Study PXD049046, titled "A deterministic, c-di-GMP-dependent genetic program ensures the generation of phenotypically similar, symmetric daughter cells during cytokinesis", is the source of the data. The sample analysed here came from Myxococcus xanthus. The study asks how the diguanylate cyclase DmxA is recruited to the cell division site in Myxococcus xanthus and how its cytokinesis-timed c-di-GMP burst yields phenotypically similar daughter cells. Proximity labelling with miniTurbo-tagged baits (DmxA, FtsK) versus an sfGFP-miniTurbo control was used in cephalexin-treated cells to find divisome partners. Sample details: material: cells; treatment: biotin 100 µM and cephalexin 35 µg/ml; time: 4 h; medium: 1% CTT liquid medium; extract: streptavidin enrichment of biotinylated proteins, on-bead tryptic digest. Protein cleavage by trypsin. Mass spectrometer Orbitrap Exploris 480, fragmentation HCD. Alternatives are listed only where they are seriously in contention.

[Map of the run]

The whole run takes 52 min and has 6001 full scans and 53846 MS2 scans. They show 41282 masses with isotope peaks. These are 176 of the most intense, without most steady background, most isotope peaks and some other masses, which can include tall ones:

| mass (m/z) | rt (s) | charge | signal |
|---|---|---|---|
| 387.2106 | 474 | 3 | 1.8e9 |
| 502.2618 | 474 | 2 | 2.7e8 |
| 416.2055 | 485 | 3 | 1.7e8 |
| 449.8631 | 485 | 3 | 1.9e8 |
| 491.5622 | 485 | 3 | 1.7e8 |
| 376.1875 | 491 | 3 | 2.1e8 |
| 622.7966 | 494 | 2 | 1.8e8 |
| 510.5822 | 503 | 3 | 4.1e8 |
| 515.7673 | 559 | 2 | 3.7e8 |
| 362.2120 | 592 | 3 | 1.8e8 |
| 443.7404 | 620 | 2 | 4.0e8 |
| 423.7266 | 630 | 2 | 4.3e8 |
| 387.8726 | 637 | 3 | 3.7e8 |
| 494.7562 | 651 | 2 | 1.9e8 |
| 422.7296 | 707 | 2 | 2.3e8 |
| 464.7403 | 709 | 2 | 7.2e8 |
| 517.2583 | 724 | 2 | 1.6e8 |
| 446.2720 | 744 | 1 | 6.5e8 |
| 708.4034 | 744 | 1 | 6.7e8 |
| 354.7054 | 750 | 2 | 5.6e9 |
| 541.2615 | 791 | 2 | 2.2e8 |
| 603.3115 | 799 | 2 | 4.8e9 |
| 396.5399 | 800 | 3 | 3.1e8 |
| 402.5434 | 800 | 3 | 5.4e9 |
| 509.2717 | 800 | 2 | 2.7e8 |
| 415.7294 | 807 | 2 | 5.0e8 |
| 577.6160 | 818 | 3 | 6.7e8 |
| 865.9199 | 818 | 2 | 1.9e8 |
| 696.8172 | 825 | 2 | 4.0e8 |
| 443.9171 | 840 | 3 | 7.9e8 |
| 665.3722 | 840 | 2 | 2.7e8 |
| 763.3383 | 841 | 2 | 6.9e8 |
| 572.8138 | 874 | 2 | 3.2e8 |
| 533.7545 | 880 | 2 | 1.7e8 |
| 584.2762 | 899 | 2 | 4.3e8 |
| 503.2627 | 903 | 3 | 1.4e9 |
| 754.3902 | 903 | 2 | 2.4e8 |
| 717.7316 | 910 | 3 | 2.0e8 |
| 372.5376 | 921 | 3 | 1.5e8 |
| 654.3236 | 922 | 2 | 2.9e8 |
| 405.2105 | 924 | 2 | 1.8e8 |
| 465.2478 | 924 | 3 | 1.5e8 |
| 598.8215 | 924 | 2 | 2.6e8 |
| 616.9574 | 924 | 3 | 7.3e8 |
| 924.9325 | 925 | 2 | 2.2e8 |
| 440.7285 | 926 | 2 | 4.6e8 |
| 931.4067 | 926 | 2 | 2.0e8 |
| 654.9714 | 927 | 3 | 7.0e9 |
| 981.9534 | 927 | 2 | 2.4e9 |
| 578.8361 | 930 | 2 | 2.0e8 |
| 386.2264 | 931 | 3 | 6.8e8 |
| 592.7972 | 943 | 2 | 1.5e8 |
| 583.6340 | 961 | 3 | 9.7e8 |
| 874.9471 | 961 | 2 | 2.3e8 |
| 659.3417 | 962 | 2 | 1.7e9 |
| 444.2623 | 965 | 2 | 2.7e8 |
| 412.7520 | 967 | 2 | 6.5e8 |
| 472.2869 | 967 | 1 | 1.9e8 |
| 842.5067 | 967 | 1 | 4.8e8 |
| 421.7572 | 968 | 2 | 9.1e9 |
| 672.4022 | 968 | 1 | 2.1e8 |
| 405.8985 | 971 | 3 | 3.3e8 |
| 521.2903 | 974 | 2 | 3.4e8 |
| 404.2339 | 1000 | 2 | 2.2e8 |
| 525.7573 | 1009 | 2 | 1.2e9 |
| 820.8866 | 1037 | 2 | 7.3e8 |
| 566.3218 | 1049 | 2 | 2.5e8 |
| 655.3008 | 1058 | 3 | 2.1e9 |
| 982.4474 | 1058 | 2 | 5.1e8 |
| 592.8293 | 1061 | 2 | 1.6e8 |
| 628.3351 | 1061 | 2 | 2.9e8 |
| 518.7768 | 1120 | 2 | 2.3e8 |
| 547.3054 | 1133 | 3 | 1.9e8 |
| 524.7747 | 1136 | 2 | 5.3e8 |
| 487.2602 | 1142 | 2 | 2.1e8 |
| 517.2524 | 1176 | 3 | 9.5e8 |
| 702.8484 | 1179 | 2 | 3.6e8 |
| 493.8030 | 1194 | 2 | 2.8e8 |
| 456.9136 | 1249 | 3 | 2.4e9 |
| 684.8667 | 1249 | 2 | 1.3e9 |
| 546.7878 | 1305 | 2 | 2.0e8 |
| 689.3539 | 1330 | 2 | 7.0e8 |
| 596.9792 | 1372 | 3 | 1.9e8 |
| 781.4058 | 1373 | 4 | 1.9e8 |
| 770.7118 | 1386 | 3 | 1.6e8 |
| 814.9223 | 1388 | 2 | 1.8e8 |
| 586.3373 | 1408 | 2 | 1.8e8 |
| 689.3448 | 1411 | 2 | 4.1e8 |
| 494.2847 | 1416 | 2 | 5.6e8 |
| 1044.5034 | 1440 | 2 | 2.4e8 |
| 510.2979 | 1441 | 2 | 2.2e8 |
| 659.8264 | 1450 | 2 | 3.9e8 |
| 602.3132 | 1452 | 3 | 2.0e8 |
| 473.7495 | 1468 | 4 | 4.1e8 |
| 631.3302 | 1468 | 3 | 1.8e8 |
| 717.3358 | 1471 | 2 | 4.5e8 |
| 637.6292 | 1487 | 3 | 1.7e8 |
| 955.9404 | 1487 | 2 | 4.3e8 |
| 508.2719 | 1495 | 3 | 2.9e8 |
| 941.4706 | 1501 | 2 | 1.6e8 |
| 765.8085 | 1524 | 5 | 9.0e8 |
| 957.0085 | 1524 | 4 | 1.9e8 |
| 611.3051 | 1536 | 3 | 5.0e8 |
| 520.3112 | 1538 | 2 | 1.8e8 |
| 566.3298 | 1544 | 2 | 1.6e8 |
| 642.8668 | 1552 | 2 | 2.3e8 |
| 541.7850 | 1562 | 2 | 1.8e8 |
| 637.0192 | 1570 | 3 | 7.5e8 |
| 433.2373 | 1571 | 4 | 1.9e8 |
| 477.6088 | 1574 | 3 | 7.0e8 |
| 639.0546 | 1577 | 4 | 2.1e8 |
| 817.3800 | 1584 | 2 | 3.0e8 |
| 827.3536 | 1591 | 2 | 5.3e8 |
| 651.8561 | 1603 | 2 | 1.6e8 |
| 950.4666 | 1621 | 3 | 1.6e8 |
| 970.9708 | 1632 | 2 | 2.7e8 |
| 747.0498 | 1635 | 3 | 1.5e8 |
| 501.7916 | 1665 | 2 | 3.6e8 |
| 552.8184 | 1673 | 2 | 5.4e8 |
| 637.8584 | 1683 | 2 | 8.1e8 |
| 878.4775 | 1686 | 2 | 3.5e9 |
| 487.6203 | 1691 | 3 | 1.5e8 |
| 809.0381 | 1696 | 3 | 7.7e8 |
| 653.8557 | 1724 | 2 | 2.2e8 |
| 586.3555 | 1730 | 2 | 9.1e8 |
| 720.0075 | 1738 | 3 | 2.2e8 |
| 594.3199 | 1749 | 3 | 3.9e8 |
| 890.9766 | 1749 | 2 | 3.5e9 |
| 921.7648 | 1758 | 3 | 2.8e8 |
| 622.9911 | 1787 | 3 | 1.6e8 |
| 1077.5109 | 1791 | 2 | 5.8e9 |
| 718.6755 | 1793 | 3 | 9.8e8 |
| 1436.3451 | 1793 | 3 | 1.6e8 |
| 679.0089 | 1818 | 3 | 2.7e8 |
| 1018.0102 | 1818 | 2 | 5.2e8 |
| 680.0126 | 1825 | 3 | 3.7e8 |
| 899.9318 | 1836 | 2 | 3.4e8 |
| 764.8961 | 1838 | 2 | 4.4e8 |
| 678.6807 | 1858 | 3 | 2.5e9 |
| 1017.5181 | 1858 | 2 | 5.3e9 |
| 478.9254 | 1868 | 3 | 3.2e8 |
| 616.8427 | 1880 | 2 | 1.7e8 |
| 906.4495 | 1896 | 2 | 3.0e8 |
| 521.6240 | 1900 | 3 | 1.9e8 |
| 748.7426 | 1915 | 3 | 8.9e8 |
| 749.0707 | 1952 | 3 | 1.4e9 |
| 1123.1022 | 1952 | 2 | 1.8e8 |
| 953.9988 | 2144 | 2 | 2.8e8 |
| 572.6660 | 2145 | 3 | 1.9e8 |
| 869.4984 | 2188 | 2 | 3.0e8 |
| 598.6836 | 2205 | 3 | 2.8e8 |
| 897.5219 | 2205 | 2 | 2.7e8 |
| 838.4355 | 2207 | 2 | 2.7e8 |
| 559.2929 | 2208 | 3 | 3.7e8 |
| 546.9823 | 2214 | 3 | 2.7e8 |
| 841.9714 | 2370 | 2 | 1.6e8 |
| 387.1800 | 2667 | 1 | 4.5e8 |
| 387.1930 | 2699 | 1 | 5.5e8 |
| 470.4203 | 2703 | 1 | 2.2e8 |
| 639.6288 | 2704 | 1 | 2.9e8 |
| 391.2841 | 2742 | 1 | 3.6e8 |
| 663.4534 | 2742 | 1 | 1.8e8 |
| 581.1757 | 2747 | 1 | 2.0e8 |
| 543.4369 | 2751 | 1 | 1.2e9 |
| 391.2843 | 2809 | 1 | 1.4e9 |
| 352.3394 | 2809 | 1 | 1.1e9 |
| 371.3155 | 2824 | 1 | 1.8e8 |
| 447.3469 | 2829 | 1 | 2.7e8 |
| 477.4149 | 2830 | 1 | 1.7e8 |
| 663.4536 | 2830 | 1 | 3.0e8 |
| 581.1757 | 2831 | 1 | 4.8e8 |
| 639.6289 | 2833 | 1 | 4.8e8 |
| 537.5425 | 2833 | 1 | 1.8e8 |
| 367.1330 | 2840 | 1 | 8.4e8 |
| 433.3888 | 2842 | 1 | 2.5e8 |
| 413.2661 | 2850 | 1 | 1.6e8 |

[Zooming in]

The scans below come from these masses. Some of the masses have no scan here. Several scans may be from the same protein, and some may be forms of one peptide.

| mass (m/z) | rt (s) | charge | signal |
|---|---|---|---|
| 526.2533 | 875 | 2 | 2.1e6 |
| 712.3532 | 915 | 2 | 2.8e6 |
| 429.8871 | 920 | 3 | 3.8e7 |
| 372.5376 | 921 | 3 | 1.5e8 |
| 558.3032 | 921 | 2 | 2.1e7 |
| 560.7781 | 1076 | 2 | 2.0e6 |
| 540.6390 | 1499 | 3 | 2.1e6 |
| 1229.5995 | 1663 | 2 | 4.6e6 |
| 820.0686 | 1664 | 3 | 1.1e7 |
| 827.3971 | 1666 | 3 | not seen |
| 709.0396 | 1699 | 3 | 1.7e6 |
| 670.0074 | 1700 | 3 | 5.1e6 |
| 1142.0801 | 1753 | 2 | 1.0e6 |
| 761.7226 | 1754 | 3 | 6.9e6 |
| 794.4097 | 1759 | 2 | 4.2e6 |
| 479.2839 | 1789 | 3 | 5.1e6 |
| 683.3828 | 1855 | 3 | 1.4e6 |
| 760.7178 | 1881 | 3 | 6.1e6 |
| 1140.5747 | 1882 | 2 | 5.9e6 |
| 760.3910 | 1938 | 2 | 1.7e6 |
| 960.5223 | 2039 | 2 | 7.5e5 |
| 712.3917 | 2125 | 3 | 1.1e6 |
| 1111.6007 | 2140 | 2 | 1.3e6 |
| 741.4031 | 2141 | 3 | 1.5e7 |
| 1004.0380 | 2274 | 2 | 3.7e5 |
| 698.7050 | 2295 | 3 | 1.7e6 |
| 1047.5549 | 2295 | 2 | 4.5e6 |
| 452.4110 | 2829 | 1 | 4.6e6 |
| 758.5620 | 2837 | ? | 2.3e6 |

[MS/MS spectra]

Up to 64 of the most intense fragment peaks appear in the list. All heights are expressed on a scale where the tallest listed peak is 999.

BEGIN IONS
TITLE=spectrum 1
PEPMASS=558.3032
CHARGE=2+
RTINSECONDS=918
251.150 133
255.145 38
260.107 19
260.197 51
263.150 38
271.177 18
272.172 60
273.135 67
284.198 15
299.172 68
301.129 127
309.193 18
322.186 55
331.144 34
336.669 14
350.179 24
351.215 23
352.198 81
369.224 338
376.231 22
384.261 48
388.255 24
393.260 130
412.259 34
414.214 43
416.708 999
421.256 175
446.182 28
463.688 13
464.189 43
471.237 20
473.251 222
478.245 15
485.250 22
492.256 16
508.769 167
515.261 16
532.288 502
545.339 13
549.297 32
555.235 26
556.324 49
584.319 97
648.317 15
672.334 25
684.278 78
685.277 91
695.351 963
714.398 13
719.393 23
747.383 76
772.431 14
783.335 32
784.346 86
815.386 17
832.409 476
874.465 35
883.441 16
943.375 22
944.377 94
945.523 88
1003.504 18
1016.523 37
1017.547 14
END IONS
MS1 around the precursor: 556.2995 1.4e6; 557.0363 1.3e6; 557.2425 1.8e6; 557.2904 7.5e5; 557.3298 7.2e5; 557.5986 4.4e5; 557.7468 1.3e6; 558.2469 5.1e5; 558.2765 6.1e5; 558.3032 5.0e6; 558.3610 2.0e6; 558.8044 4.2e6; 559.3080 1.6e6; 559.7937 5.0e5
Ion assignments:
mz,ion
251.15,internal-IH
255.15,y(2)-NH3
272.17,y(2)
273.14,internal-HY-CO
284.20,b(3)
301.13,internal-HY
322.19,internal-AIH
351.22,y(3)-H2O
352.20,y(3)-NH3
369.22,y(3)
393.26,a(4)
414.21,internal-IHY
416.71,y(6)^2+
421.26,b(4)
464.19,internal-HYY
473.25,y(7)^2+
485.25,internal-AIHY
508.77,y(8)^2+
515.26,y(4)-NH3
532.29,y(4)
549.30,p-H2O^2+
556.32,a(5)
584.32,b(5)
695.35,y(5)
747.38,b(6)
815.39,y(6)-NH3
832.41,y(6)
1016.52,y(8)
Best hit: VAIHYYPPR - 99%
Further peaks fit a co-eluting peptide: GIC[Carbamidomethyl]VEC[Carbamidomethyl]YGR, 2+, precursor 557.24. Ions: b(3) 331.14, y(4) 555.24, y(5) 684.28, y(7) 943.38

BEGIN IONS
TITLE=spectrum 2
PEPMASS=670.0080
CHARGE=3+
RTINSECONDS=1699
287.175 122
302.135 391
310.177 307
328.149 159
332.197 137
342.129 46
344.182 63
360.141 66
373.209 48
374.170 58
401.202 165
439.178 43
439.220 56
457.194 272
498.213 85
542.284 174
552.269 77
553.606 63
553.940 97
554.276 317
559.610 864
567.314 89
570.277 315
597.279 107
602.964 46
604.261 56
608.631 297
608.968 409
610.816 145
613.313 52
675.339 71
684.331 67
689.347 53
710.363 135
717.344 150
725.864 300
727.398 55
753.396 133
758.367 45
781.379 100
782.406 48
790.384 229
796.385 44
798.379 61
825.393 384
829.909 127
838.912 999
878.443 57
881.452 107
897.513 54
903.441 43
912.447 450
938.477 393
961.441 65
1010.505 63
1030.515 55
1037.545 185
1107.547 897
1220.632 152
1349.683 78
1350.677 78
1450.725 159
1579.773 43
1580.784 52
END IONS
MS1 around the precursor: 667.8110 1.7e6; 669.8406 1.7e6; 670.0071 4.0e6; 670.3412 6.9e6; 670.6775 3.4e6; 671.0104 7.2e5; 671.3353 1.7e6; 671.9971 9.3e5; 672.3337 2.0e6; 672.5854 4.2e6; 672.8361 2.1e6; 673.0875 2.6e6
Ion assignments:
mz,ion
310.18,y(2)
328.15,internal-PET
332.20,b(3)
342.13,internal-ETE-H2O
344.18,internal-TEL
360.14,internal-ETE
374.17,internal-FPE
439.22,y(3)
457.19,internal-PETE
554.28,y(8)^2+
559.61,y(13)^3+
567.31,y(4)
570.28,internal-PETEL
608.63,y(14)^3+
608.97,y(14)^3+ iso1
610.82,y(9)^2+
675.34,y(10)^2+
717.34,y(11)-NH3^2+
725.86,y(11)^2+
753.40,y(5)
781.38,y(12)-H2O^2+
790.38,y(12)^2+
798.38,internal-PEQWKE
829.91,y(13)-H2O^2+
838.91,y(13)^2+
881.45,y(6)
903.44,y(14)-H2O^2+
912.45,y(14)^2+
1010.51,y(7)
1107.55,y(8)
1220.63,y(9)
1349.68,y(10)
1350.68,y(10) iso1
1450.73,y(11)
1579.77,y(12)
1580.78,y(12) iso1
Best hit: AIFPETELPEQWKEYK - 99%

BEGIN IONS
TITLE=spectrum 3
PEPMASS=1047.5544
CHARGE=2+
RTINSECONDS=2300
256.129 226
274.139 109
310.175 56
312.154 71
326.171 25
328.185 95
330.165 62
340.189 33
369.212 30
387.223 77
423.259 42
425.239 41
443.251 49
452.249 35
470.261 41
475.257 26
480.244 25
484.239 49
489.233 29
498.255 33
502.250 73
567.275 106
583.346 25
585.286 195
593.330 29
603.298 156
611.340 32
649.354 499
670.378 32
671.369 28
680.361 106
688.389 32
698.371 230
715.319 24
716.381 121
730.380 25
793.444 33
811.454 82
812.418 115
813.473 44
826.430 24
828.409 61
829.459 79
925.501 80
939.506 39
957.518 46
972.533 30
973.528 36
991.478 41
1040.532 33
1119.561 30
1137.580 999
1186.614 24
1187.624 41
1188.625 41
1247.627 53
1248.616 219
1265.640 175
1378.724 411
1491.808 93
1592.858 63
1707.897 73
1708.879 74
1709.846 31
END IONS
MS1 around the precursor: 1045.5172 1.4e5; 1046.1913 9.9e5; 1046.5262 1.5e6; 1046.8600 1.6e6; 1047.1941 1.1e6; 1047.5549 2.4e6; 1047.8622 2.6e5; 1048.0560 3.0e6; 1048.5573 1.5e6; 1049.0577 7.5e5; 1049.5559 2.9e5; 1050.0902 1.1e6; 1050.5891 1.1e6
Ion assignments:
mz,ion
256.13,b(3)-H2O
274.14,b(3)
310.18,y(2)
312.15,internal-LDT-H2O
326.17,internal-PDL
328.19,internal-VLD
330.17,internal-LDT
340.19,internal-PEL
369.21,b(4)-H2O
387.22,b(4)
423.26,y(3)
443.25,internal-LDTI
484.24,b(5)-H2O
489.23,internal-PDLY
502.25,b(5)
585.29,b(6)-H2O
603.30,b(6)
649.35,y(5)
688.39,a(7)
698.37,b(7)-H2O
716.38,b(7)
811.45,b(8)-H2O
812.42,y(6)
829.46,b(8)
925.50,y(7)
939.51,b(9)-H2O
957.52,b(9)
1040.53,y(8)
1119.56,y(9)-H2O
1137.58,y(9)
1247.63,y(10)-H2O
1248.62,y(10)-NH3
1265.64,y(10)
1378.72,y(11)
1491.81,y(12)
1592.86,y(13)
Best hit: SSVLDTILQPDLYPELYK - 99%

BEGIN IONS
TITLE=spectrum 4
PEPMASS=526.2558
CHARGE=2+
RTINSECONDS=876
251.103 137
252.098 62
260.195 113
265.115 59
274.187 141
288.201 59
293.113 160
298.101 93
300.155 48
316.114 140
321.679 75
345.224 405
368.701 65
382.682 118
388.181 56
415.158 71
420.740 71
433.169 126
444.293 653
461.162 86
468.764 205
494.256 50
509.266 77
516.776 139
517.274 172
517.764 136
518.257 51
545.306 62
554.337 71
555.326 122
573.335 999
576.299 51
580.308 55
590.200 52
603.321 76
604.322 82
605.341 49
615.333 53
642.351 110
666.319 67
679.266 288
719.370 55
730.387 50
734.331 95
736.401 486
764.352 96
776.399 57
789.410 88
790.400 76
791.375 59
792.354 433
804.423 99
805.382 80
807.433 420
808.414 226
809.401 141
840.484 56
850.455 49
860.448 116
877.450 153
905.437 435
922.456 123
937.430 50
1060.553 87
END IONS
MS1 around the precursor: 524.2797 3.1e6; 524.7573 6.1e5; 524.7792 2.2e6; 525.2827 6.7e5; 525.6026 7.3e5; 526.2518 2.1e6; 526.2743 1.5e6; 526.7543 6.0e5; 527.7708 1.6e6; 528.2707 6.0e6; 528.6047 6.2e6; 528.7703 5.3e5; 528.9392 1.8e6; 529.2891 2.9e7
Ion assignments:
mz,ion
265.12,internal-YE-CO
274.19,y(2)
293.11,internal-YE
298.10,b(3)-H2O
300.16,internal-EVA
316.11,b(3)
345.22,y(3)
368.70,y(6)^2+
444.29,y(4)
461.16,b(4)-H2O
555.33,y(5)-H2O
573.34,y(5)
719.37,y(6)-NH3
736.40,y(6)
807.43,y(7)
905.44,y(8)-NH3
922.46,y(8)
Best hit: EDAYEVAVR - 99%

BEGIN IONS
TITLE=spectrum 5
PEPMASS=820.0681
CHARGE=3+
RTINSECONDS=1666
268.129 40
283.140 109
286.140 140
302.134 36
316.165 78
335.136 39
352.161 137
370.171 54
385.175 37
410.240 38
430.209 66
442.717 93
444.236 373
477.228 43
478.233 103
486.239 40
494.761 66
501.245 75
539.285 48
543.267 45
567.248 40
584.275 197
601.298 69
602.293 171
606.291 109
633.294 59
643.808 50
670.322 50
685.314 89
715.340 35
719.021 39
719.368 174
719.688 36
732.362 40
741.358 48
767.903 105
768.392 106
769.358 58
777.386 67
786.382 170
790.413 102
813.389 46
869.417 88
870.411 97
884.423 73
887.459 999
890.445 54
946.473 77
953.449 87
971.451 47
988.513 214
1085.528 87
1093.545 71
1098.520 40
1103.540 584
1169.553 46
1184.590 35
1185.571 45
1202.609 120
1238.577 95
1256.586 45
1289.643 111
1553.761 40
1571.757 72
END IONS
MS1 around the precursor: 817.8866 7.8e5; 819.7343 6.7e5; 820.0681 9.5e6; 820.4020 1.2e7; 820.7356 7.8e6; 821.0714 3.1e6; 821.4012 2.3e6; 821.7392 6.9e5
Ion assignments:
mz,ion
268.13,b(3)-H2O
283.14,internal-PNA
286.14,b(3)
302.13,internal-SVD
316.17,internal-PFA
370.17,internal-PNAS
410.24,internal-PALQ
430.21,internal-PFAN
444.24,y(8)^2+
478.23,y(4)
494.76,y(9)^2+
501.25,internal-PFANA
539.29,internal-PALQE
543.27,y(10)-H2O^2+
601.30,b(6)
602.29,internal-PFANAT
606.29,y(5)
670.32,internal-PALQEM
715.34,b(7)
719.37,y(6)
769.36,b(8)-NH3
777.39,y(15)-H2O^2+
786.38,b(8)
790.41,y(7)
869.42,b(9)-H2O
887.46,y(8)
988.51,y(9)
1085.53,y(10)-H2O
1098.52,b(11)
1103.54,y(10)
1169.55,b(12)
1184.59,y(11)-H2O
1185.57,y(11)-NH3
1202.61,y(11)
1238.58,b(13)-H2O
1256.59,b(13)
1289.64,y(12)
1553.76,y(15)-H2O
Best hit: EGVPFANATPNASVDTPALQEMAK - 99%

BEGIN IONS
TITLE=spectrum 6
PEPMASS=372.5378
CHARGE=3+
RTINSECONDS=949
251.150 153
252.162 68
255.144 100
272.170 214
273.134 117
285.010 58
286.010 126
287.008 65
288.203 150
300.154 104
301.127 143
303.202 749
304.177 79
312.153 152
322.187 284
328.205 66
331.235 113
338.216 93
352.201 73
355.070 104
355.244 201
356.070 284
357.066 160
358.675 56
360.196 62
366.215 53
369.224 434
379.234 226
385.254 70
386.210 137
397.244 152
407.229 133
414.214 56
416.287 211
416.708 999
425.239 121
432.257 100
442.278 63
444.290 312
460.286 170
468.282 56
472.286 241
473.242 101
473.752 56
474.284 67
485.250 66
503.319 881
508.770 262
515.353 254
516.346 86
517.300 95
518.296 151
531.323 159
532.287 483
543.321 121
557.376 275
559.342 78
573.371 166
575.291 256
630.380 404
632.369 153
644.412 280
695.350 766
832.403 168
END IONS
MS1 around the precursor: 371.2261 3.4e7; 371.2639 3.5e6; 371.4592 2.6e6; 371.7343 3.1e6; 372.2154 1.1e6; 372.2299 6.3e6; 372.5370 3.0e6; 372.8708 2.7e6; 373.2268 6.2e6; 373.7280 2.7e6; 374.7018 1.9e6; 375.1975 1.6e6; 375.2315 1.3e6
The same neutral mass as scan 1, in a different charge state. Recurring here: that scan's y(2), y(3), y(4), y(5), y(6), y(6)^2+, y(7)^2+ and y(8)^2+.
Ion assignments:
mz,ion
255.14,y(2)-NH3
272.17,y(2)
322.19,internal-AIH
352.20,y(3)-NH3
369.22,y(3)
414.21,internal-IHY
416.71,y(6)^2+
473.24,y(7)^2+
485.25,internal-AIHY
508.77,y(8)^2+
532.29,y(4)
695.35,y(5)
832.40,y(6)
Best hit: VAIHYYPPR - 99%

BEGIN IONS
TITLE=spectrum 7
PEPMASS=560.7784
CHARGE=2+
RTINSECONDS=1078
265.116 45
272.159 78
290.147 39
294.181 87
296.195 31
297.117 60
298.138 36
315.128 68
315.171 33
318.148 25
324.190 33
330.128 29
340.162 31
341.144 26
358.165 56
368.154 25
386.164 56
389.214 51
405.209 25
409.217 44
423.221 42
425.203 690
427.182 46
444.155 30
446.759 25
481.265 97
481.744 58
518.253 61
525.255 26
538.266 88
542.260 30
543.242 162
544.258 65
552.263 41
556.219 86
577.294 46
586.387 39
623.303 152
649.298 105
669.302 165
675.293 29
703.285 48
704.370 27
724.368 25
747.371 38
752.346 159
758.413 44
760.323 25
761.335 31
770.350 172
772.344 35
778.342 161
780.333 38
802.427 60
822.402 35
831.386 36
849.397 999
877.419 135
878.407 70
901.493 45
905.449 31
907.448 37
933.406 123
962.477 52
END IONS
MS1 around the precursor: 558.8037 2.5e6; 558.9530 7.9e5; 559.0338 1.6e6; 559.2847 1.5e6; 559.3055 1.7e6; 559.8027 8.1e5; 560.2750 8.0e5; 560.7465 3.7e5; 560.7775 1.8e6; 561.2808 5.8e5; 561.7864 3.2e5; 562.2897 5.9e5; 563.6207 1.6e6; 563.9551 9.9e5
Ion assignments:
mz,ion
272.16,b(3)
294.18,y(2)
298.14,internal-PEA
330.13,internal-EAE
405.21,y(3)-H2O
423.22,y(3)
425.20,y(7)^2+
427.18,internal-PEAE
481.74,y(8)^2+
552.26,y(4)
556.22,internal-PEAEE
623.30,y(5)
752.35,y(6)
831.39,y(7)-H2O
849.40,y(7)
962.48,y(8)
Best hit: SALPEAEEFK - 99%
Further peaks fit a co-eluting peptide: GEYTMEFSR, 2+, precursor 560.24. Ions: y(3) 409.22, y(5) 669.30, y(6) 770.35, y(7) 933.41

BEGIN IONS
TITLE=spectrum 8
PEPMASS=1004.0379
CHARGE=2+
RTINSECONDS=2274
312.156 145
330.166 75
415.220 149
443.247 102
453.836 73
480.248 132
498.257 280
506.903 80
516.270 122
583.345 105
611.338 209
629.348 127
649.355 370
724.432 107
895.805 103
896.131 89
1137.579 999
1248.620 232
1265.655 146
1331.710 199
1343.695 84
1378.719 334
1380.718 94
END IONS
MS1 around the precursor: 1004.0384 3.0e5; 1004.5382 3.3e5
Compared with scan 3, the neutral mass is about 87.03 Da lighter. Recurring here: that scan's y(5), y(9), y(10) and y(11). Shifted by that mass: that scan's b(5) to 415.22 (b(4) here), b(6) to 516.27 (b(5) here), b(7) to 629.35 (b(6) here).
Ion assignments:
mz,ion
312.16,internal-LDT-H2O
330.17,internal-LDT
415.22,b(4)
443.25,internal-LDTI
498.26,b(5)-H2O
516.27,b(5)
611.34,b(6)-H2O
629.35,b(6)
649.36,y(5)
724.43,b(7)-H2O
1137.58,y(9)
1248.62,y(10)-NH3
1265.66,y(10)
1378.72,y(11)
Best hit: SVLDTILQPDLYPELYK - 90%

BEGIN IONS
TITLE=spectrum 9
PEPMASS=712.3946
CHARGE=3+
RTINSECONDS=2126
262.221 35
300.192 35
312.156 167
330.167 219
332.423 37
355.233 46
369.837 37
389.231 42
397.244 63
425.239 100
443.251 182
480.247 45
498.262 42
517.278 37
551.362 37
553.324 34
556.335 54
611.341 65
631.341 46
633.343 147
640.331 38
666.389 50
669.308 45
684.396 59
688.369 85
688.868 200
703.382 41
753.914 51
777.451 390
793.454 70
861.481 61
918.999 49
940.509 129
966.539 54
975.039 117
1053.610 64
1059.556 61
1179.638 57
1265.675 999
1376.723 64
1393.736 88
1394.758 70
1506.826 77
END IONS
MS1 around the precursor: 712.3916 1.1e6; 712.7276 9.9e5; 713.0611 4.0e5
Against scan 8, the neutral mass is about 128.10 Da heavier. Moved by the same mass: scan 8's y(5) to 777.45 (y(6) here), y(9) to 1265.68 (y(10) here), y(10) to 1393.74 (y(11) here), y(11) to 1506.83 (y(12) here).
Ion assignments:
mz,ion
300.19,b(3)
312.16,internal-LDT-H2O
330.17,internal-LDT
355.23,internal-ILQ
389.23,y(6)^2+
443.25,internal-LDTI
498.26,b(5)-H2O
551.36,y(4)
611.34,b(6)-H2O
633.34,y(10)^2+
688.37,y(11)-H2O^2+
688.87,y(11)-NH3^2+
753.91,y(12)^2+
777.45,y(6)
940.51,y(7)
966.54,y(16)-NH3^2+
975.04,y(16)^2+
1053.61,y(8)
1265.68,y(10)
1376.72,y(11)-NH3
1393.74,y(11)
1506.83,y(12)
Best hit: SVLDTILQPDLYPELYKK - 99%

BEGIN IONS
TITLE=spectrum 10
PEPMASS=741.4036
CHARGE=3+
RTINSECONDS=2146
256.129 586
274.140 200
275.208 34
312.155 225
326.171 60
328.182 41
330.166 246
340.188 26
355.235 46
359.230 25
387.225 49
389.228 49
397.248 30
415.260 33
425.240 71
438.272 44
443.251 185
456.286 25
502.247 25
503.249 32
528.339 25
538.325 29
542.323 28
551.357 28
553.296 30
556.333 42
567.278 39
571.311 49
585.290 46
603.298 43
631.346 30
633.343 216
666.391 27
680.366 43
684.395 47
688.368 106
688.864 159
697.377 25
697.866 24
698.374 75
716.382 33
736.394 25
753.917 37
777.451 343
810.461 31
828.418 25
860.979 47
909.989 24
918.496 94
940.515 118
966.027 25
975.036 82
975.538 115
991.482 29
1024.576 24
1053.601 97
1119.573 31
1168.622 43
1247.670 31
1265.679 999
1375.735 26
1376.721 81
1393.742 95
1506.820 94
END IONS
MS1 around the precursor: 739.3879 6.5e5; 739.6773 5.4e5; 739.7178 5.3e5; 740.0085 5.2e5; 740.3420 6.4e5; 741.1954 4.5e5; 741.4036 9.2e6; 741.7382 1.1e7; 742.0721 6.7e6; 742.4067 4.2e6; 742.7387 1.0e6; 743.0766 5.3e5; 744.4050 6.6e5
Against scan 9, this peptide measures about 87.03 Da heavier. The peaks in common include that scan's y(7), y(8), y(10), y(10)^2+, y(11), y(12), y(12)^2+ and y(16)^2+. Moved by the same mass: that scan's b(3) to 387.23 (b(4) here).
Ion assignments:
mz,ion
256.13,b(3)-H2O
274.14,b(3)
275.21,y(2)
312.16,internal-LDT-H2O
326.17,internal-PDL
330.17,internal-LDT
340.19,internal-PEL
355.24,internal-ILQ
359.23,a(4)
387.23,b(4)
389.23,y(6)^2+
438.27,y(3)
443.25,internal-LDTI
502.25,b(5)
503.25,internal-LYPE
551.36,y(4)
585.29,b(6)-H2O
603.30,b(6)
631.35,internal-PELYK
633.34,y(10)^2+
688.37,y(11)-H2O^2+
688.86,y(11)-NH3^2+
697.38,y(11)^2+
698.37,b(7)-H2O
716.38,b(7)
753.92,y(12)^2+
777.45,y(6)
810.46,y(13)^2+
860.98,y(14)^2+
909.99,y(15)-NH3^2+
918.50,y(15)^2+
940.52,y(7)
966.03,y(16)-H2O^2+
975.04,y(16)^2+
975.54,y(16)^2+ iso1
1024.58,y(17)^2+
1053.60,y(8)
1168.62,y(9)
1247.67,y(10)-H2O
1265.68,y(10)
1375.74,y(11)-H2O
1376.72,y(11)-NH3
1393.74,y(11)
1506.82,y(12)
Best hit: SSVLDTILQPDLYPELYKK - 99%

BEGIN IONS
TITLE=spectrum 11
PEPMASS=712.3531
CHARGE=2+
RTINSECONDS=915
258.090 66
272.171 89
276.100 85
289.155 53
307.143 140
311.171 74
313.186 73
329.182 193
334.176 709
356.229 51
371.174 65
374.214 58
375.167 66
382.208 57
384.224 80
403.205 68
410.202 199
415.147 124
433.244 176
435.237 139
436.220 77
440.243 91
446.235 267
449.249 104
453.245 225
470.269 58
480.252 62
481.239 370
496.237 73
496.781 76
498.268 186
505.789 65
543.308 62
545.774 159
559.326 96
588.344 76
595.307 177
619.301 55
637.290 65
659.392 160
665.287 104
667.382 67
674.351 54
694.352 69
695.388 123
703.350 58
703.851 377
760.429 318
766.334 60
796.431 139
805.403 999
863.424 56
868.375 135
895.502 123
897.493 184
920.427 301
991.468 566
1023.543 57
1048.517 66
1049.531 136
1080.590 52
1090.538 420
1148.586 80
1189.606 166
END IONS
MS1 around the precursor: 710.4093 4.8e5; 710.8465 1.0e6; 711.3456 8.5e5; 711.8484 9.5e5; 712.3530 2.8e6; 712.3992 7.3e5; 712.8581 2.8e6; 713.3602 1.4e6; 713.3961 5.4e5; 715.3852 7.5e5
Ion assignments:
mz,ion
258.09,internal-PC[Carbamidomethyl]
307.14,y(2)
334.18,b(3)
371.17,internal-PC[Carbamidomethyl]I
403.21,y(6)^2+
433.24,b(4)
435.24,y(3)
496.24,y(8)^2+
545.77,y(9)^2+
595.31,y(10)^2+
703.35,p-H2O^2+
805.40,y(6)
920.43,y(7)
991.47,y(8)
1090.54,y(9)
1189.61,y(10)
Best hit: AYVVADPC[Carbamidomethyl]IKC[Carbamidomethyl]K - 90%

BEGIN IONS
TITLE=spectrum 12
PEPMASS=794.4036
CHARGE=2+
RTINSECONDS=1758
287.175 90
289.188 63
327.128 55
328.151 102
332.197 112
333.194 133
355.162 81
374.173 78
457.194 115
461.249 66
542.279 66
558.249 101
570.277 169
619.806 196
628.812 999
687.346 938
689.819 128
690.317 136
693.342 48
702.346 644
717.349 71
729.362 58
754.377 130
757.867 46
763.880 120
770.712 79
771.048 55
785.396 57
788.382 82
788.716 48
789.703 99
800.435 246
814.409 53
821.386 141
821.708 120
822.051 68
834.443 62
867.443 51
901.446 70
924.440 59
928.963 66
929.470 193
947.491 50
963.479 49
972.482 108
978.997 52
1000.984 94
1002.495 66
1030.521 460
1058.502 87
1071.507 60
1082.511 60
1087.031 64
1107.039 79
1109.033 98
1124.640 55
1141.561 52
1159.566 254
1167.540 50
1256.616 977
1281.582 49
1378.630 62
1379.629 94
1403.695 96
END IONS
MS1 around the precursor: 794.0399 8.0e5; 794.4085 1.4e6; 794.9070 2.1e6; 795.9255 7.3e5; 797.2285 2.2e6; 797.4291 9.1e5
Against scan 2, the neutral mass is about 420.21 Da lighter. Recurring here: that scan's b(3). Shifted by that mass: that scan's y(5) to 333.19 (y(2) here), y(6) to 461.25 (y(3) here), y(8) to 687.35 (y(5) here), y(9) to 800.44 (y(6) here), y(10) to 929.47 (y(7) here).
Ion assignments:
mz,ion
328.15,internal-PET
332.20,b(3)
333.19,y(2)
355.16,internal-PEQ
374.17,internal-FPE
457.19,internal-PETE
461.25,y(3)
570.28,internal-PETEL
619.81,y(10)-H2O^2+
628.81,y(10)^2+
687.35,y(5)
693.34,y(11)-H2O^2+
702.35,y(11)^2+
785.40,p-H2O^2+
788.38,b(7)
800.44,y(6)
929.47,y(7)
1030.52,y(8)
1141.56,y(9)-H2O
1159.57,y(9)
1256.62,y(10)
1403.70,y(11)
Best hit: AIFPETELPEQWK - 99%
Further peaks fit a co-eluting peptide: DAQKDPVFTPNDDAYDWLAAK, 3+, precursor 794.04. Ions: y(3) 289.19, b(5) 558.25, b(7) 754.38, b(8) 901.45, b(9) 1002.50, y(10) 1167.54, y(11) 1281.58, y(12) 1378.63

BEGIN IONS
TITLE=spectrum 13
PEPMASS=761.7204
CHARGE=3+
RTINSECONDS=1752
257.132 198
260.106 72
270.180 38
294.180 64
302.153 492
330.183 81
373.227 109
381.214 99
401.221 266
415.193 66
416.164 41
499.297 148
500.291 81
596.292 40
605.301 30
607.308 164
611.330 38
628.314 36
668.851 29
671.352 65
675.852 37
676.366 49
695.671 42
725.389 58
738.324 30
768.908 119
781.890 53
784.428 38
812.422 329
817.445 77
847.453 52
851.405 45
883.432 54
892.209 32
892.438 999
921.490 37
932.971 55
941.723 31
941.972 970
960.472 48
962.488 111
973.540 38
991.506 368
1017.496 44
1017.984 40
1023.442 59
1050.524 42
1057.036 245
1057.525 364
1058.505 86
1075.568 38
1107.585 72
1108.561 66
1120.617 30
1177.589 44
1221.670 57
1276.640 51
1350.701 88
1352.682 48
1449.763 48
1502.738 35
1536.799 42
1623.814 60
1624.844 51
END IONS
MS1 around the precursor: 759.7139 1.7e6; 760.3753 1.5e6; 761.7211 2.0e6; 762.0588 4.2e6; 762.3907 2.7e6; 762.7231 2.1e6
Ion assignments:
mz,ion
260.11,internal-VC[Carbamidomethyl]
294.18,y(2)
302.15,b(3)
330.18,internal-VMV
373.23,a(4)
381.21,y(3)
401.22,b(4)
500.29,b(5)
607.31,y(5)
611.33,y(10)^2+
675.85,y(11)^2+
725.39,y(12)^2+
768.91,y(13)^2+
812.42,y(14)^2+
817.45,y(7)
883.43,y(15)-H2O^2+
892.44,y(15)^2+
932.97,y(16)-H2O^2+
941.97,y(16)^2+
973.54,y(8)
991.51,y(17)^2+
1057.04,y(18)^2+
1120.62,y(9)
1221.67,y(10)
1350.70,y(11)
1449.76,y(12)
1536.80,y(13)
1623.81,y(14)
Best hit: AVMVVC[Carbamidomethyl]SSVETFRPLPESFK - 99%

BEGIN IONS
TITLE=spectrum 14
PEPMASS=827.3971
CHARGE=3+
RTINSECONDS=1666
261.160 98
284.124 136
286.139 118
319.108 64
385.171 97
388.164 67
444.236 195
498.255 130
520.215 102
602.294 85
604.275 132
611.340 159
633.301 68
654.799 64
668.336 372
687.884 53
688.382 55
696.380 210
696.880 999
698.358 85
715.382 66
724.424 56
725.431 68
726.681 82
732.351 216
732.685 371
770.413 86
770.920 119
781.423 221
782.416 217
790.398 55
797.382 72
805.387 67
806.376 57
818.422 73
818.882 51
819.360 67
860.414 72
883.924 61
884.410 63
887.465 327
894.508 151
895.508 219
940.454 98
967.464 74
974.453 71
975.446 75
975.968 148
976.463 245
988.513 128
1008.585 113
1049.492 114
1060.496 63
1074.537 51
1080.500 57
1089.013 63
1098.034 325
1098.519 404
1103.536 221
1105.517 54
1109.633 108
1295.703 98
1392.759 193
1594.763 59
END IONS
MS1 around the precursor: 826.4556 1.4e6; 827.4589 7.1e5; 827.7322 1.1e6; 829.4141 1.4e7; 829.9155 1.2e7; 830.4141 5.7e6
Ion assignments:
mz,ion
286.14,b(3)
444.24,y(8)^2+
602.29,internal-PFANAT
732.35,y(21)^3+
732.69,y(21)^3+ iso1
797.38,y(15)^2+
887.47,y(8)
940.45,y(18)^2+
975.97,y(19)^2+
976.46,y(19)^2+ iso1
988.51,y(9)
1049.49,y(20)^2+
1080.50,b(11)-H2O
1089.01,y(21)-H2O^2+
1098.03,y(21)^2+
1098.52,b(11)
Best hit: EGVPFANATPNASVDTPALQEMAK + a sodium ion in place of a proton (+21.982 Da) (site open) - 40%; anything else - 60%

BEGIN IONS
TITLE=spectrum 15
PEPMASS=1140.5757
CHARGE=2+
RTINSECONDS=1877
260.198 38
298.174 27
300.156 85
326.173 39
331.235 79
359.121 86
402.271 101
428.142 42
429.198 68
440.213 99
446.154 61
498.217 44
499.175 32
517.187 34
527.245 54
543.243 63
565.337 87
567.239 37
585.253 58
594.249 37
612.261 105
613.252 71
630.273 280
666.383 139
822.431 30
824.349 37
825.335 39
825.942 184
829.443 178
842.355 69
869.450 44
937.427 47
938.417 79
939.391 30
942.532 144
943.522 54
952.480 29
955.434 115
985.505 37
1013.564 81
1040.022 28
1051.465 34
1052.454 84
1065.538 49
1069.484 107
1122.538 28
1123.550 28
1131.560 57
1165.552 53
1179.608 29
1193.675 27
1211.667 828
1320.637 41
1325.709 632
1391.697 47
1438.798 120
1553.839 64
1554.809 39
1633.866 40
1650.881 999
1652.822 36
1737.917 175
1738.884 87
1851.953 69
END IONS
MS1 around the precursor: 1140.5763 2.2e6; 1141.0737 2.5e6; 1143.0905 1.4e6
Ion assignments:
mz,ion
260.20,y(2)
300.16,b(3)
326.17,internal-PDI
331.24,y(3)
359.12,internal-DEN
402.27,y(4)
429.20,b(4)
440.21,internal-PDIN
446.15,internal-DENS
543.24,b(5)
565.34,y(5)
612.26,b(6)-H2O
613.25,b(6)-NH3
630.27,b(6)
666.38,y(6)
824.35,b(8)-H2O
825.34,b(8)-NH3
825.94,y(15)^2+
829.44,y(7)
842.36,b(8)
869.45,y(16)^2+
937.43,b(9)-H2O
938.42,b(9)-NH3
942.53,y(8)
955.43,b(9)
1013.56,y(9)
1051.47,b(10)-H2O
1052.45,b(10)-NH3
1069.48,b(10)
1131.56,p-H2O^2+
1211.67,y(11)
1325.71,y(12)
1438.80,y(13)
1553.84,y(14)
1633.87,y(15)-NH3
1650.88,y(15)
1737.92,y(16)
1851.95,y(17)
Best hit: ALDENSPDINPTALYTYAAIK - 99%

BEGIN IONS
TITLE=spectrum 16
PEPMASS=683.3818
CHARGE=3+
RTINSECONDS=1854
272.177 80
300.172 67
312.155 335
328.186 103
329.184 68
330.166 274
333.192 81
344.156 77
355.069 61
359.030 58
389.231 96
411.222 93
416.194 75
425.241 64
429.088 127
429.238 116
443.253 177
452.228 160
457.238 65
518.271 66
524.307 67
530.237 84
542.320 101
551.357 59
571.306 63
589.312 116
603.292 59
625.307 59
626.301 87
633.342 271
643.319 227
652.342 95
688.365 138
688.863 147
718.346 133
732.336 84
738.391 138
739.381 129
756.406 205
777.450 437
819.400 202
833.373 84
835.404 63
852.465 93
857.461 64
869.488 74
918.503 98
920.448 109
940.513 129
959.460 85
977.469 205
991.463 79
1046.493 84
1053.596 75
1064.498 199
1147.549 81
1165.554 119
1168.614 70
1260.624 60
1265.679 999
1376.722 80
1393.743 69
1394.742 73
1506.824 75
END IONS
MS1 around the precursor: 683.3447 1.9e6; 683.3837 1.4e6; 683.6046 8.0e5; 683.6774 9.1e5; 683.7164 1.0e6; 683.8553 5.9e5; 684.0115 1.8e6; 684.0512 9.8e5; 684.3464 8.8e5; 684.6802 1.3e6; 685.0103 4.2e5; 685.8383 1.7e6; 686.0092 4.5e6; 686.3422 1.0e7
Against scan 9, this peptide measures about 87.04 Da lighter. Recurring here: that scan's y(6), y(6)^2+, y(7), y(8), y(10), y(10)^2+, y(11) and y(12).
Ion assignments:
mz,ion
312.16,internal-LDT-H2O
328.19,b(3)
330.17,internal-LDT
389.23,y(6)^2+
411.22,b(4)-H2O
429.24,b(4)
443.25,internal-LDTI
524.31,b(5)-H2O
542.32,b(5)
551.36,y(4)
633.34,y(10)^2+
688.37,y(11)-H2O^2+
688.86,y(11)-NH3^2+
777.45,y(6)
852.47,y(14)-NH3^2+
918.50,y(15)^2+
940.51,y(7)
1053.60,y(8)
1168.61,y(9)
1265.68,y(10)
1376.72,y(11)-NH3
1393.74,y(11)
1394.74,y(11) iso1
1506.82,y(12)
Best hit: VLDTILQPDLYPELYKK - 99%

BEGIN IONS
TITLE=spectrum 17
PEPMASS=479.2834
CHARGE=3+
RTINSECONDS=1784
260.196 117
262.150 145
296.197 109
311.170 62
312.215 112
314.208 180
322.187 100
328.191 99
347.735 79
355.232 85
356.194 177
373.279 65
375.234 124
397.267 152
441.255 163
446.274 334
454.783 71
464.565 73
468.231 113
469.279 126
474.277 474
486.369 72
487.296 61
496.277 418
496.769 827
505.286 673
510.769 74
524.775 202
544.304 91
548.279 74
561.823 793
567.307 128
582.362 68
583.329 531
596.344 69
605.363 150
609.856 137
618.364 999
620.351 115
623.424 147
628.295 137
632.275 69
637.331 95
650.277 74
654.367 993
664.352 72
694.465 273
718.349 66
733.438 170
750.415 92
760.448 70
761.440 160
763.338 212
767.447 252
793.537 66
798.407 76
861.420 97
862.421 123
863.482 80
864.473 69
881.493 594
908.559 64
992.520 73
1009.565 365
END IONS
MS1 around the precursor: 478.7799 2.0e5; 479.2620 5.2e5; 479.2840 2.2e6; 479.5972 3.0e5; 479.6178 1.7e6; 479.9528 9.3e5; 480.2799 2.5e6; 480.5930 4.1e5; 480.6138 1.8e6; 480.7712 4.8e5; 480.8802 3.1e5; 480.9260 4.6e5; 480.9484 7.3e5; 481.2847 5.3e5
Ion assignments:
mz,ion
262.15,y(2)
296.20,b(3)-H2O
314.21,b(3)
322.19,internal-IAH
355.23,internal-LLQ
356.19,internal-LQN
375.23,y(3)
441.26,y(8)^2+
446.27,y(4)
469.28,internal-LLQN
496.28,y(9)-H2O^2+
496.77,y(9)-NH3^2+
505.29,y(9)^2+
561.82,y(10)^2+
583.33,y(5)
609.86,y(11)-NH3^2+
618.36,y(11)^2+
637.33,y(6)-NH3
654.37,y(6)
750.42,y(7)-NH3
767.45,y(7)
863.48,y(8)-H2O
864.47,y(8)-NH3
881.49,y(8)
992.52,y(9)-NH3
1009.57,y(9)
Best hit: TVLLQNIAHAISR - 99%

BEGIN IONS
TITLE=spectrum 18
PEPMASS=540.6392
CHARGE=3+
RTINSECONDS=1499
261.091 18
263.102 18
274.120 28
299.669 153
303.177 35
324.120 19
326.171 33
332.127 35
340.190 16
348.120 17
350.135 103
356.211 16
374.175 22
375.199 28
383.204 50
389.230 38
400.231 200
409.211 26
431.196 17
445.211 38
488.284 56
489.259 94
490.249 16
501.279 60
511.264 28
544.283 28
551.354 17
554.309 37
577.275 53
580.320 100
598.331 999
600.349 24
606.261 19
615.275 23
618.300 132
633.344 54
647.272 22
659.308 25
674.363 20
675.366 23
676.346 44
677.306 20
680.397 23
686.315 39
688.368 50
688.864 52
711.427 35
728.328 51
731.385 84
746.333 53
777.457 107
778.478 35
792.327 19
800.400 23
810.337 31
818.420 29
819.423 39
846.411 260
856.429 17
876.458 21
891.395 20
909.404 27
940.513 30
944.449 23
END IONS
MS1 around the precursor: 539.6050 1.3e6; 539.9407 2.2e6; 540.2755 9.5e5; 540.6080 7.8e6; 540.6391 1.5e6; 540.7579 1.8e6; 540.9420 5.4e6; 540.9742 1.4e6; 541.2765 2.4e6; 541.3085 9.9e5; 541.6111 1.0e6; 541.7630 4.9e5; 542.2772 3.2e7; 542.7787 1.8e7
Relative to scan 16, the neutral mass is about 428.23 Da lighter. Shared peaks include that scan's y(4), y(6), y(6)^2+ and y(10)^2+.
Ion assignments:
mz,ion
389.23,y(6)^2+
551.35,y(4)
633.34,y(10)^2+
680.40,b(6)
688.37,y(11)-H2O^2+
688.86,y(11)-NH3^2+
777.46,y(6)
940.51,b(8)
Best hit: ILQPDLYPELYKK - 55%; anything else - 45%

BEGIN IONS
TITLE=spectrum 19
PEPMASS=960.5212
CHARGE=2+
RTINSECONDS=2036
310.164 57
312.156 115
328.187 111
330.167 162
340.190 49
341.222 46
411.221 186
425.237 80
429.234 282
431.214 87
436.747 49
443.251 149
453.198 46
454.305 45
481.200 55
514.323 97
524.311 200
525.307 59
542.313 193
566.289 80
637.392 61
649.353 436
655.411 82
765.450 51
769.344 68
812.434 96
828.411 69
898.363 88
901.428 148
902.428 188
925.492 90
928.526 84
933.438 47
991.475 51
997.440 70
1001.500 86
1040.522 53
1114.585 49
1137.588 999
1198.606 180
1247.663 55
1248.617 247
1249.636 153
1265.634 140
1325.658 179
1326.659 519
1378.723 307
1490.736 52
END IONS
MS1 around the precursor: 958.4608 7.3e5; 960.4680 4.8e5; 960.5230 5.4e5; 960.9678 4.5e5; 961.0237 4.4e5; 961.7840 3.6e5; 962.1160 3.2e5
Relative to scan 8, the neutral mass is about 87.03 Da lighter. Recurring here: scan 8's y(5), y(9), y(10) and y(11). Shifted by that mass: that scan's b(4) to 328.19 (b(3) here), b(5) to 429.23 (b(4) here), b(6) to 542.31 (b(5) here).
Ion assignments:
mz,ion
312.16,internal-LDT-H2O
328.19,b(3)
330.17,internal-LDT
411.22,b(4)-H2O
429.23,b(4)
443.25,internal-LDTI
514.32,a(5)
524.31,b(5)-H2O
542.31,b(5)
637.39,b(6)-H2O
649.35,y(5)
655.41,b(6)
765.45,b(7)-H2O
812.43,y(6)
925.49,y(7)
1040.52,y(8)
1137.59,y(9)
1248.62,y(10)-NH3
1265.63,y(10)
1378.72,y(11)
Best hit: VLDTILQPDLYPELYK - 99%

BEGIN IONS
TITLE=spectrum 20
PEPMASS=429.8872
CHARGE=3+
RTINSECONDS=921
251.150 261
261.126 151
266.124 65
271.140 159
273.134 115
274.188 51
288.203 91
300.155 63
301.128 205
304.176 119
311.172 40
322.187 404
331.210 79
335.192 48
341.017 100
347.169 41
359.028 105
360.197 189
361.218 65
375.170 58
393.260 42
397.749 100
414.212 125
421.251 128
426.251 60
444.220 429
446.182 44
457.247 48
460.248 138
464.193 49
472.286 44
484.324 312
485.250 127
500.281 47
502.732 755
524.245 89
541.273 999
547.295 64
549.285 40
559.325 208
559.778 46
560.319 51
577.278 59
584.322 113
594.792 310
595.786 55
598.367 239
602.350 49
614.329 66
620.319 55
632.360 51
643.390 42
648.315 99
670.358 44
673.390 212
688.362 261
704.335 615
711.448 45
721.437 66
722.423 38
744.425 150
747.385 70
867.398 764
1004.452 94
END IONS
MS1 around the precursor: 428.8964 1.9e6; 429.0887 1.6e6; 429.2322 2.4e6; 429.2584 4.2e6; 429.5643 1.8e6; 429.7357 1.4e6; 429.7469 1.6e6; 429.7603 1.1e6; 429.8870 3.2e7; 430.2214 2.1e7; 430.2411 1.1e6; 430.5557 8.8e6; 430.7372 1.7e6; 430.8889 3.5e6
Compared with scan 1, the neutral mass is about 172.05 Da heavier. The peaks in common include scan 1's b(4), b(5) and b(6). Moved by the same mass: scan 1's y(2) to 444.22 (y(4) here), y(3) to 541.27 (y(5) here), y(4) to 704.34 (y(6) here), y(5) to 867.40 (y(7) here), y(6) to 1004.45 (y(8) here).
Ion assignments:
mz,ion
251.15,internal-IH
271.14,y(5)^2+
273.13,internal-HY-CO
301.13,internal-HY
322.19,internal-AIH
347.17,y(3)
393.26,a(4)
414.21,internal-IHY
421.25,b(4)
444.22,y(4)
464.19,internal-HYY
485.25,internal-AIHY
502.73,y(8)^2+
524.25,y(5)-NH3
541.27,y(5)
577.28,internal-IHYY
584.32,b(5)
594.79,y(10)^2+
704.34,y(6)
747.39,b(6)
867.40,y(7)
1004.45,y(8)
Best hit: VAIHYYPPRGD - 99%

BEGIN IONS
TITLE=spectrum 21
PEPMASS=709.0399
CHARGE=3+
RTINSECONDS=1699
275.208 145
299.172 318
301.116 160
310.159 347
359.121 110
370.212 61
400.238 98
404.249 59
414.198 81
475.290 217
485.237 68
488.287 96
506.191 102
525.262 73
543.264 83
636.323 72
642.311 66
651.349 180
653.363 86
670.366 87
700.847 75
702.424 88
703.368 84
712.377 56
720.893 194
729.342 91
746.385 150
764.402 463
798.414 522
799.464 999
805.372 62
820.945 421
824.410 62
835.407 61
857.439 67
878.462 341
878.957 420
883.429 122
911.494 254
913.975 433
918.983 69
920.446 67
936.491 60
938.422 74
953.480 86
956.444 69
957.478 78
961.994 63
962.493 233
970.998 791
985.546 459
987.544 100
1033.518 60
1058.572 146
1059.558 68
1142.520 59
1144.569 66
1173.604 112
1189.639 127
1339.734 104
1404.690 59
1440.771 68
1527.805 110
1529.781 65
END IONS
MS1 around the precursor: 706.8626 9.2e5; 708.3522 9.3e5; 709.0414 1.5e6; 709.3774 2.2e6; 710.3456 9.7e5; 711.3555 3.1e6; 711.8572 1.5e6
Ion assignments:
mz,ion
275.21,y(2)
299.17,b(3)
301.12,internal-NAD
370.21,b(4)
400.24,y(7)^2+
404.25,y(3)
414.20,internal-LNAD
475.29,y(4)
485.24,b(5)
543.26,internal-STK[Biotin]
642.31,internal-TK[Biotin]W
653.36,internal-PNIAEK
670.37,y(9)^2+
702.42,y(6)
703.37,p-NH3^3+
712.38,y(10)-NH3^2+
720.89,y(10)^2+
729.34,internal-STK[Biotin]W
764.40,y(11)^2+
799.46,y(7)
820.95,y(12)^2+
878.46,y(13)^2+
878.96,y(13)^2+ iso1
913.98,y(14)^2+
961.99,y(15)-H2O^2+
962.49,y(15)-NH3^2+
971.00,y(15)^2+
985.55,y(8)
1339.73,y(9)
1440.77,y(10)
1527.81,y(11)
Best hit: ALNADLSTK[Biotin]WPNIAEKK - 90%

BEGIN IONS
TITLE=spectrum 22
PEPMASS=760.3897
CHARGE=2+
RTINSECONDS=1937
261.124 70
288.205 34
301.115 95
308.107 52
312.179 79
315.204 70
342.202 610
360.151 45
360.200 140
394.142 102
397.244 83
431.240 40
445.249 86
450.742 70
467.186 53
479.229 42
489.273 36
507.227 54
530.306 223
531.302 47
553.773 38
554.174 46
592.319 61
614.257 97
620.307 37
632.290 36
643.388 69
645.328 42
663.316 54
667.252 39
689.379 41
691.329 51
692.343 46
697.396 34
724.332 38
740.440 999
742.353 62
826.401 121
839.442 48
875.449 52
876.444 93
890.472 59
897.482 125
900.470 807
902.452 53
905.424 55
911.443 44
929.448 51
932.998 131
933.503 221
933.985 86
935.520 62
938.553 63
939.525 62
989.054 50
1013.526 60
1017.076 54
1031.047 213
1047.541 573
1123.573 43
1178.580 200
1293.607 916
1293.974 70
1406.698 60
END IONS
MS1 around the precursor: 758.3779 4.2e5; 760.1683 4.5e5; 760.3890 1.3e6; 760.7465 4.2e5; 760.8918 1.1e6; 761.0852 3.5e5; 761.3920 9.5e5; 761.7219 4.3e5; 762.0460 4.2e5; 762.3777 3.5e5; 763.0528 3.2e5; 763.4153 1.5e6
Ion assignments:
mz,ion
308.11,internal-FC[Carbamidomethyl]
342.20,b(3)
360.20,y(3)
394.14,internal-DMF
450.74,y(8)^2+
507.23,internal-IDMF
530.31,y(5)
554.17,internal-DMFC[Carbamidomethyl]
592.32,a(5)
620.31,b(5)
643.39,y(6)
740.44,y(7)
900.47,y(8)
1047.54,y(9)
1178.58,y(10)
1293.61,y(11)
1406.70,y(12)
Best hit: IIDMFC[Carbamidomethyl]PIGLGQR - 99%

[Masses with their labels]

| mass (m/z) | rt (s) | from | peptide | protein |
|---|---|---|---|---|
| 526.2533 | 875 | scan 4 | EDAYEVAVR | Myo-inositol-1-phosphate synthase (Q1DF51) |
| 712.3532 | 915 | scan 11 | AYVVADPC[Carbamidomethyl]IKC[Carbamidomethyl]K | Ferredoxin (A0A4Y6AGX4) |
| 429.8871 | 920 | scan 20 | VAIHYYPPRGD | Myo-inositol-1-phosphate synthase (Q1DF51) |
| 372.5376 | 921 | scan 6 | VAIHYYPPR | Myo-inositol-1-phosphate synthase (Q1DF51) |
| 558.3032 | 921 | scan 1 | VAIHYYPPR | Myo-inositol-1-phosphate synthase (Q1DF51) |
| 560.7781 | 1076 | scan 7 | SALPEAEEFK | Ferredoxin (A0A4Y6AGX4) |
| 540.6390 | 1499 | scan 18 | ILQPDLYPELYKK (uncertain) | Myo-inositol-1-phosphate synthase (Q1DF51), if the peptide is right |
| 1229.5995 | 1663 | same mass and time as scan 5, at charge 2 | EGVPFANATPNASVDTPALQEMAK | Myo-inositol-1-phosphate synthase (Q1DF51) |
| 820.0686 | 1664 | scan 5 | EGVPFANATPNASVDTPALQEMAK | Myo-inositol-1-phosphate synthase (Q1DF51) |
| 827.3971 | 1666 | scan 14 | EGVPFANATPNASVDTPALQEMAK + a sodium ion in place of a proton (+21.982 Da) (site open) (only a guess) | Myo-inositol-1-phosphate synthase (Q1DF51), if the peptide is right |
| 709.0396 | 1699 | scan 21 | ALNADLSTK[Biotin]WPNIAEKK | Ferredoxin (A0A4Y6AGX4) |
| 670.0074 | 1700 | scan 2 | AIFPETELPEQWKEYK | Ferredoxin (A0A4Y6AGX4) |
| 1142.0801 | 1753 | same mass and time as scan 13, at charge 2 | AVMVVC[Carbamidomethyl]SSVETFRPLPESFK | Myo-inositol-1-phosphate synthase (Q1DF51) |
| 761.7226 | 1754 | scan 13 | AVMVVC[Carbamidomethyl]SSVETFRPLPESFK | Myo-inositol-1-phosphate synthase (Q1DF51) |
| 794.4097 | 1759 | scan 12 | AIFPETELPEQWK | Ferredoxin (A0A4Y6AGX4) |
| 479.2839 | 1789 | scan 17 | TVLLQNIAHAISR | rho |
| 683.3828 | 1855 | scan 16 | VLDTILQPDLYPELYKK | Myo-inositol-1-phosphate synthase (Q1DF51) |
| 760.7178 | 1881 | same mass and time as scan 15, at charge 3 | ALDENSPDINPTALYTYAAIK | Myo-inositol-1-phosphate synthase (Q1DF51) |
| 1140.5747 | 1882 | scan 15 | ALDENSPDINPTALYTYAAIK | Myo-inositol-1-phosphate synthase (Q1DF51) |
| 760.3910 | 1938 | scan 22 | IIDMFC[Carbamidomethyl]PIGLGQR | rho |
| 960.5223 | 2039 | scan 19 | VLDTILQPDLYPELYK | Myo-inositol-1-phosphate synthase (Q1DF51) |
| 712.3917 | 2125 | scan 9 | SVLDTILQPDLYPELYKK | Myo-inositol-1-phosphate synthase (Q1DF51) |
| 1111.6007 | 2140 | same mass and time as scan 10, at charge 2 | SSVLDTILQPDLYPELYKK | Myo-inositol-1-phosphate synthase (Q1DF51) |
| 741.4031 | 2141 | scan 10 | SSVLDTILQPDLYPELYKK | Myo-inositol-1-phosphate synthase (Q1DF51) |
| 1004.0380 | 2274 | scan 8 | SVLDTILQPDLYPELYK | Myo-inositol-1-phosphate synthase (Q1DF51) |
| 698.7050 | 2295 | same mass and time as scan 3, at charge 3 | SSVLDTILQPDLYPELYK | Myo-inositol-1-phosphate synthase (Q1DF51) |
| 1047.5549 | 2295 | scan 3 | SSVLDTILQPDLYPELYK | Myo-inositol-1-phosphate synthase (Q1DF51) |
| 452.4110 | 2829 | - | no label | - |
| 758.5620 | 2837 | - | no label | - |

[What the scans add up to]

- Scans 1, 3, 4, 5, 6, 8, 9, 10, 13, 15, 16, 19 and 20: 12 peptides of Myo-inositol-1-phosphate synthase (MXAN_0452, Q1DF51). These scans cover residues 87-95, 163-182, 190-234, 298-316 and 321-331 of its 444 residues. Scans 14 and 18 may belong here too.
- Scans 2, 7, 11, 12 and 21: 5 peptides of Ferredoxin (BHS09_14745, A0A4Y6AGX4). These scans cover residues 2-13 and 54-96 of its 111 residues.
- Scans 17 and 22: 2 peptides of Transcription termination factor Rho (rho, A0A7Y4HGW1). These scans cover residues 163-175 and 187-199 of its 420 residues.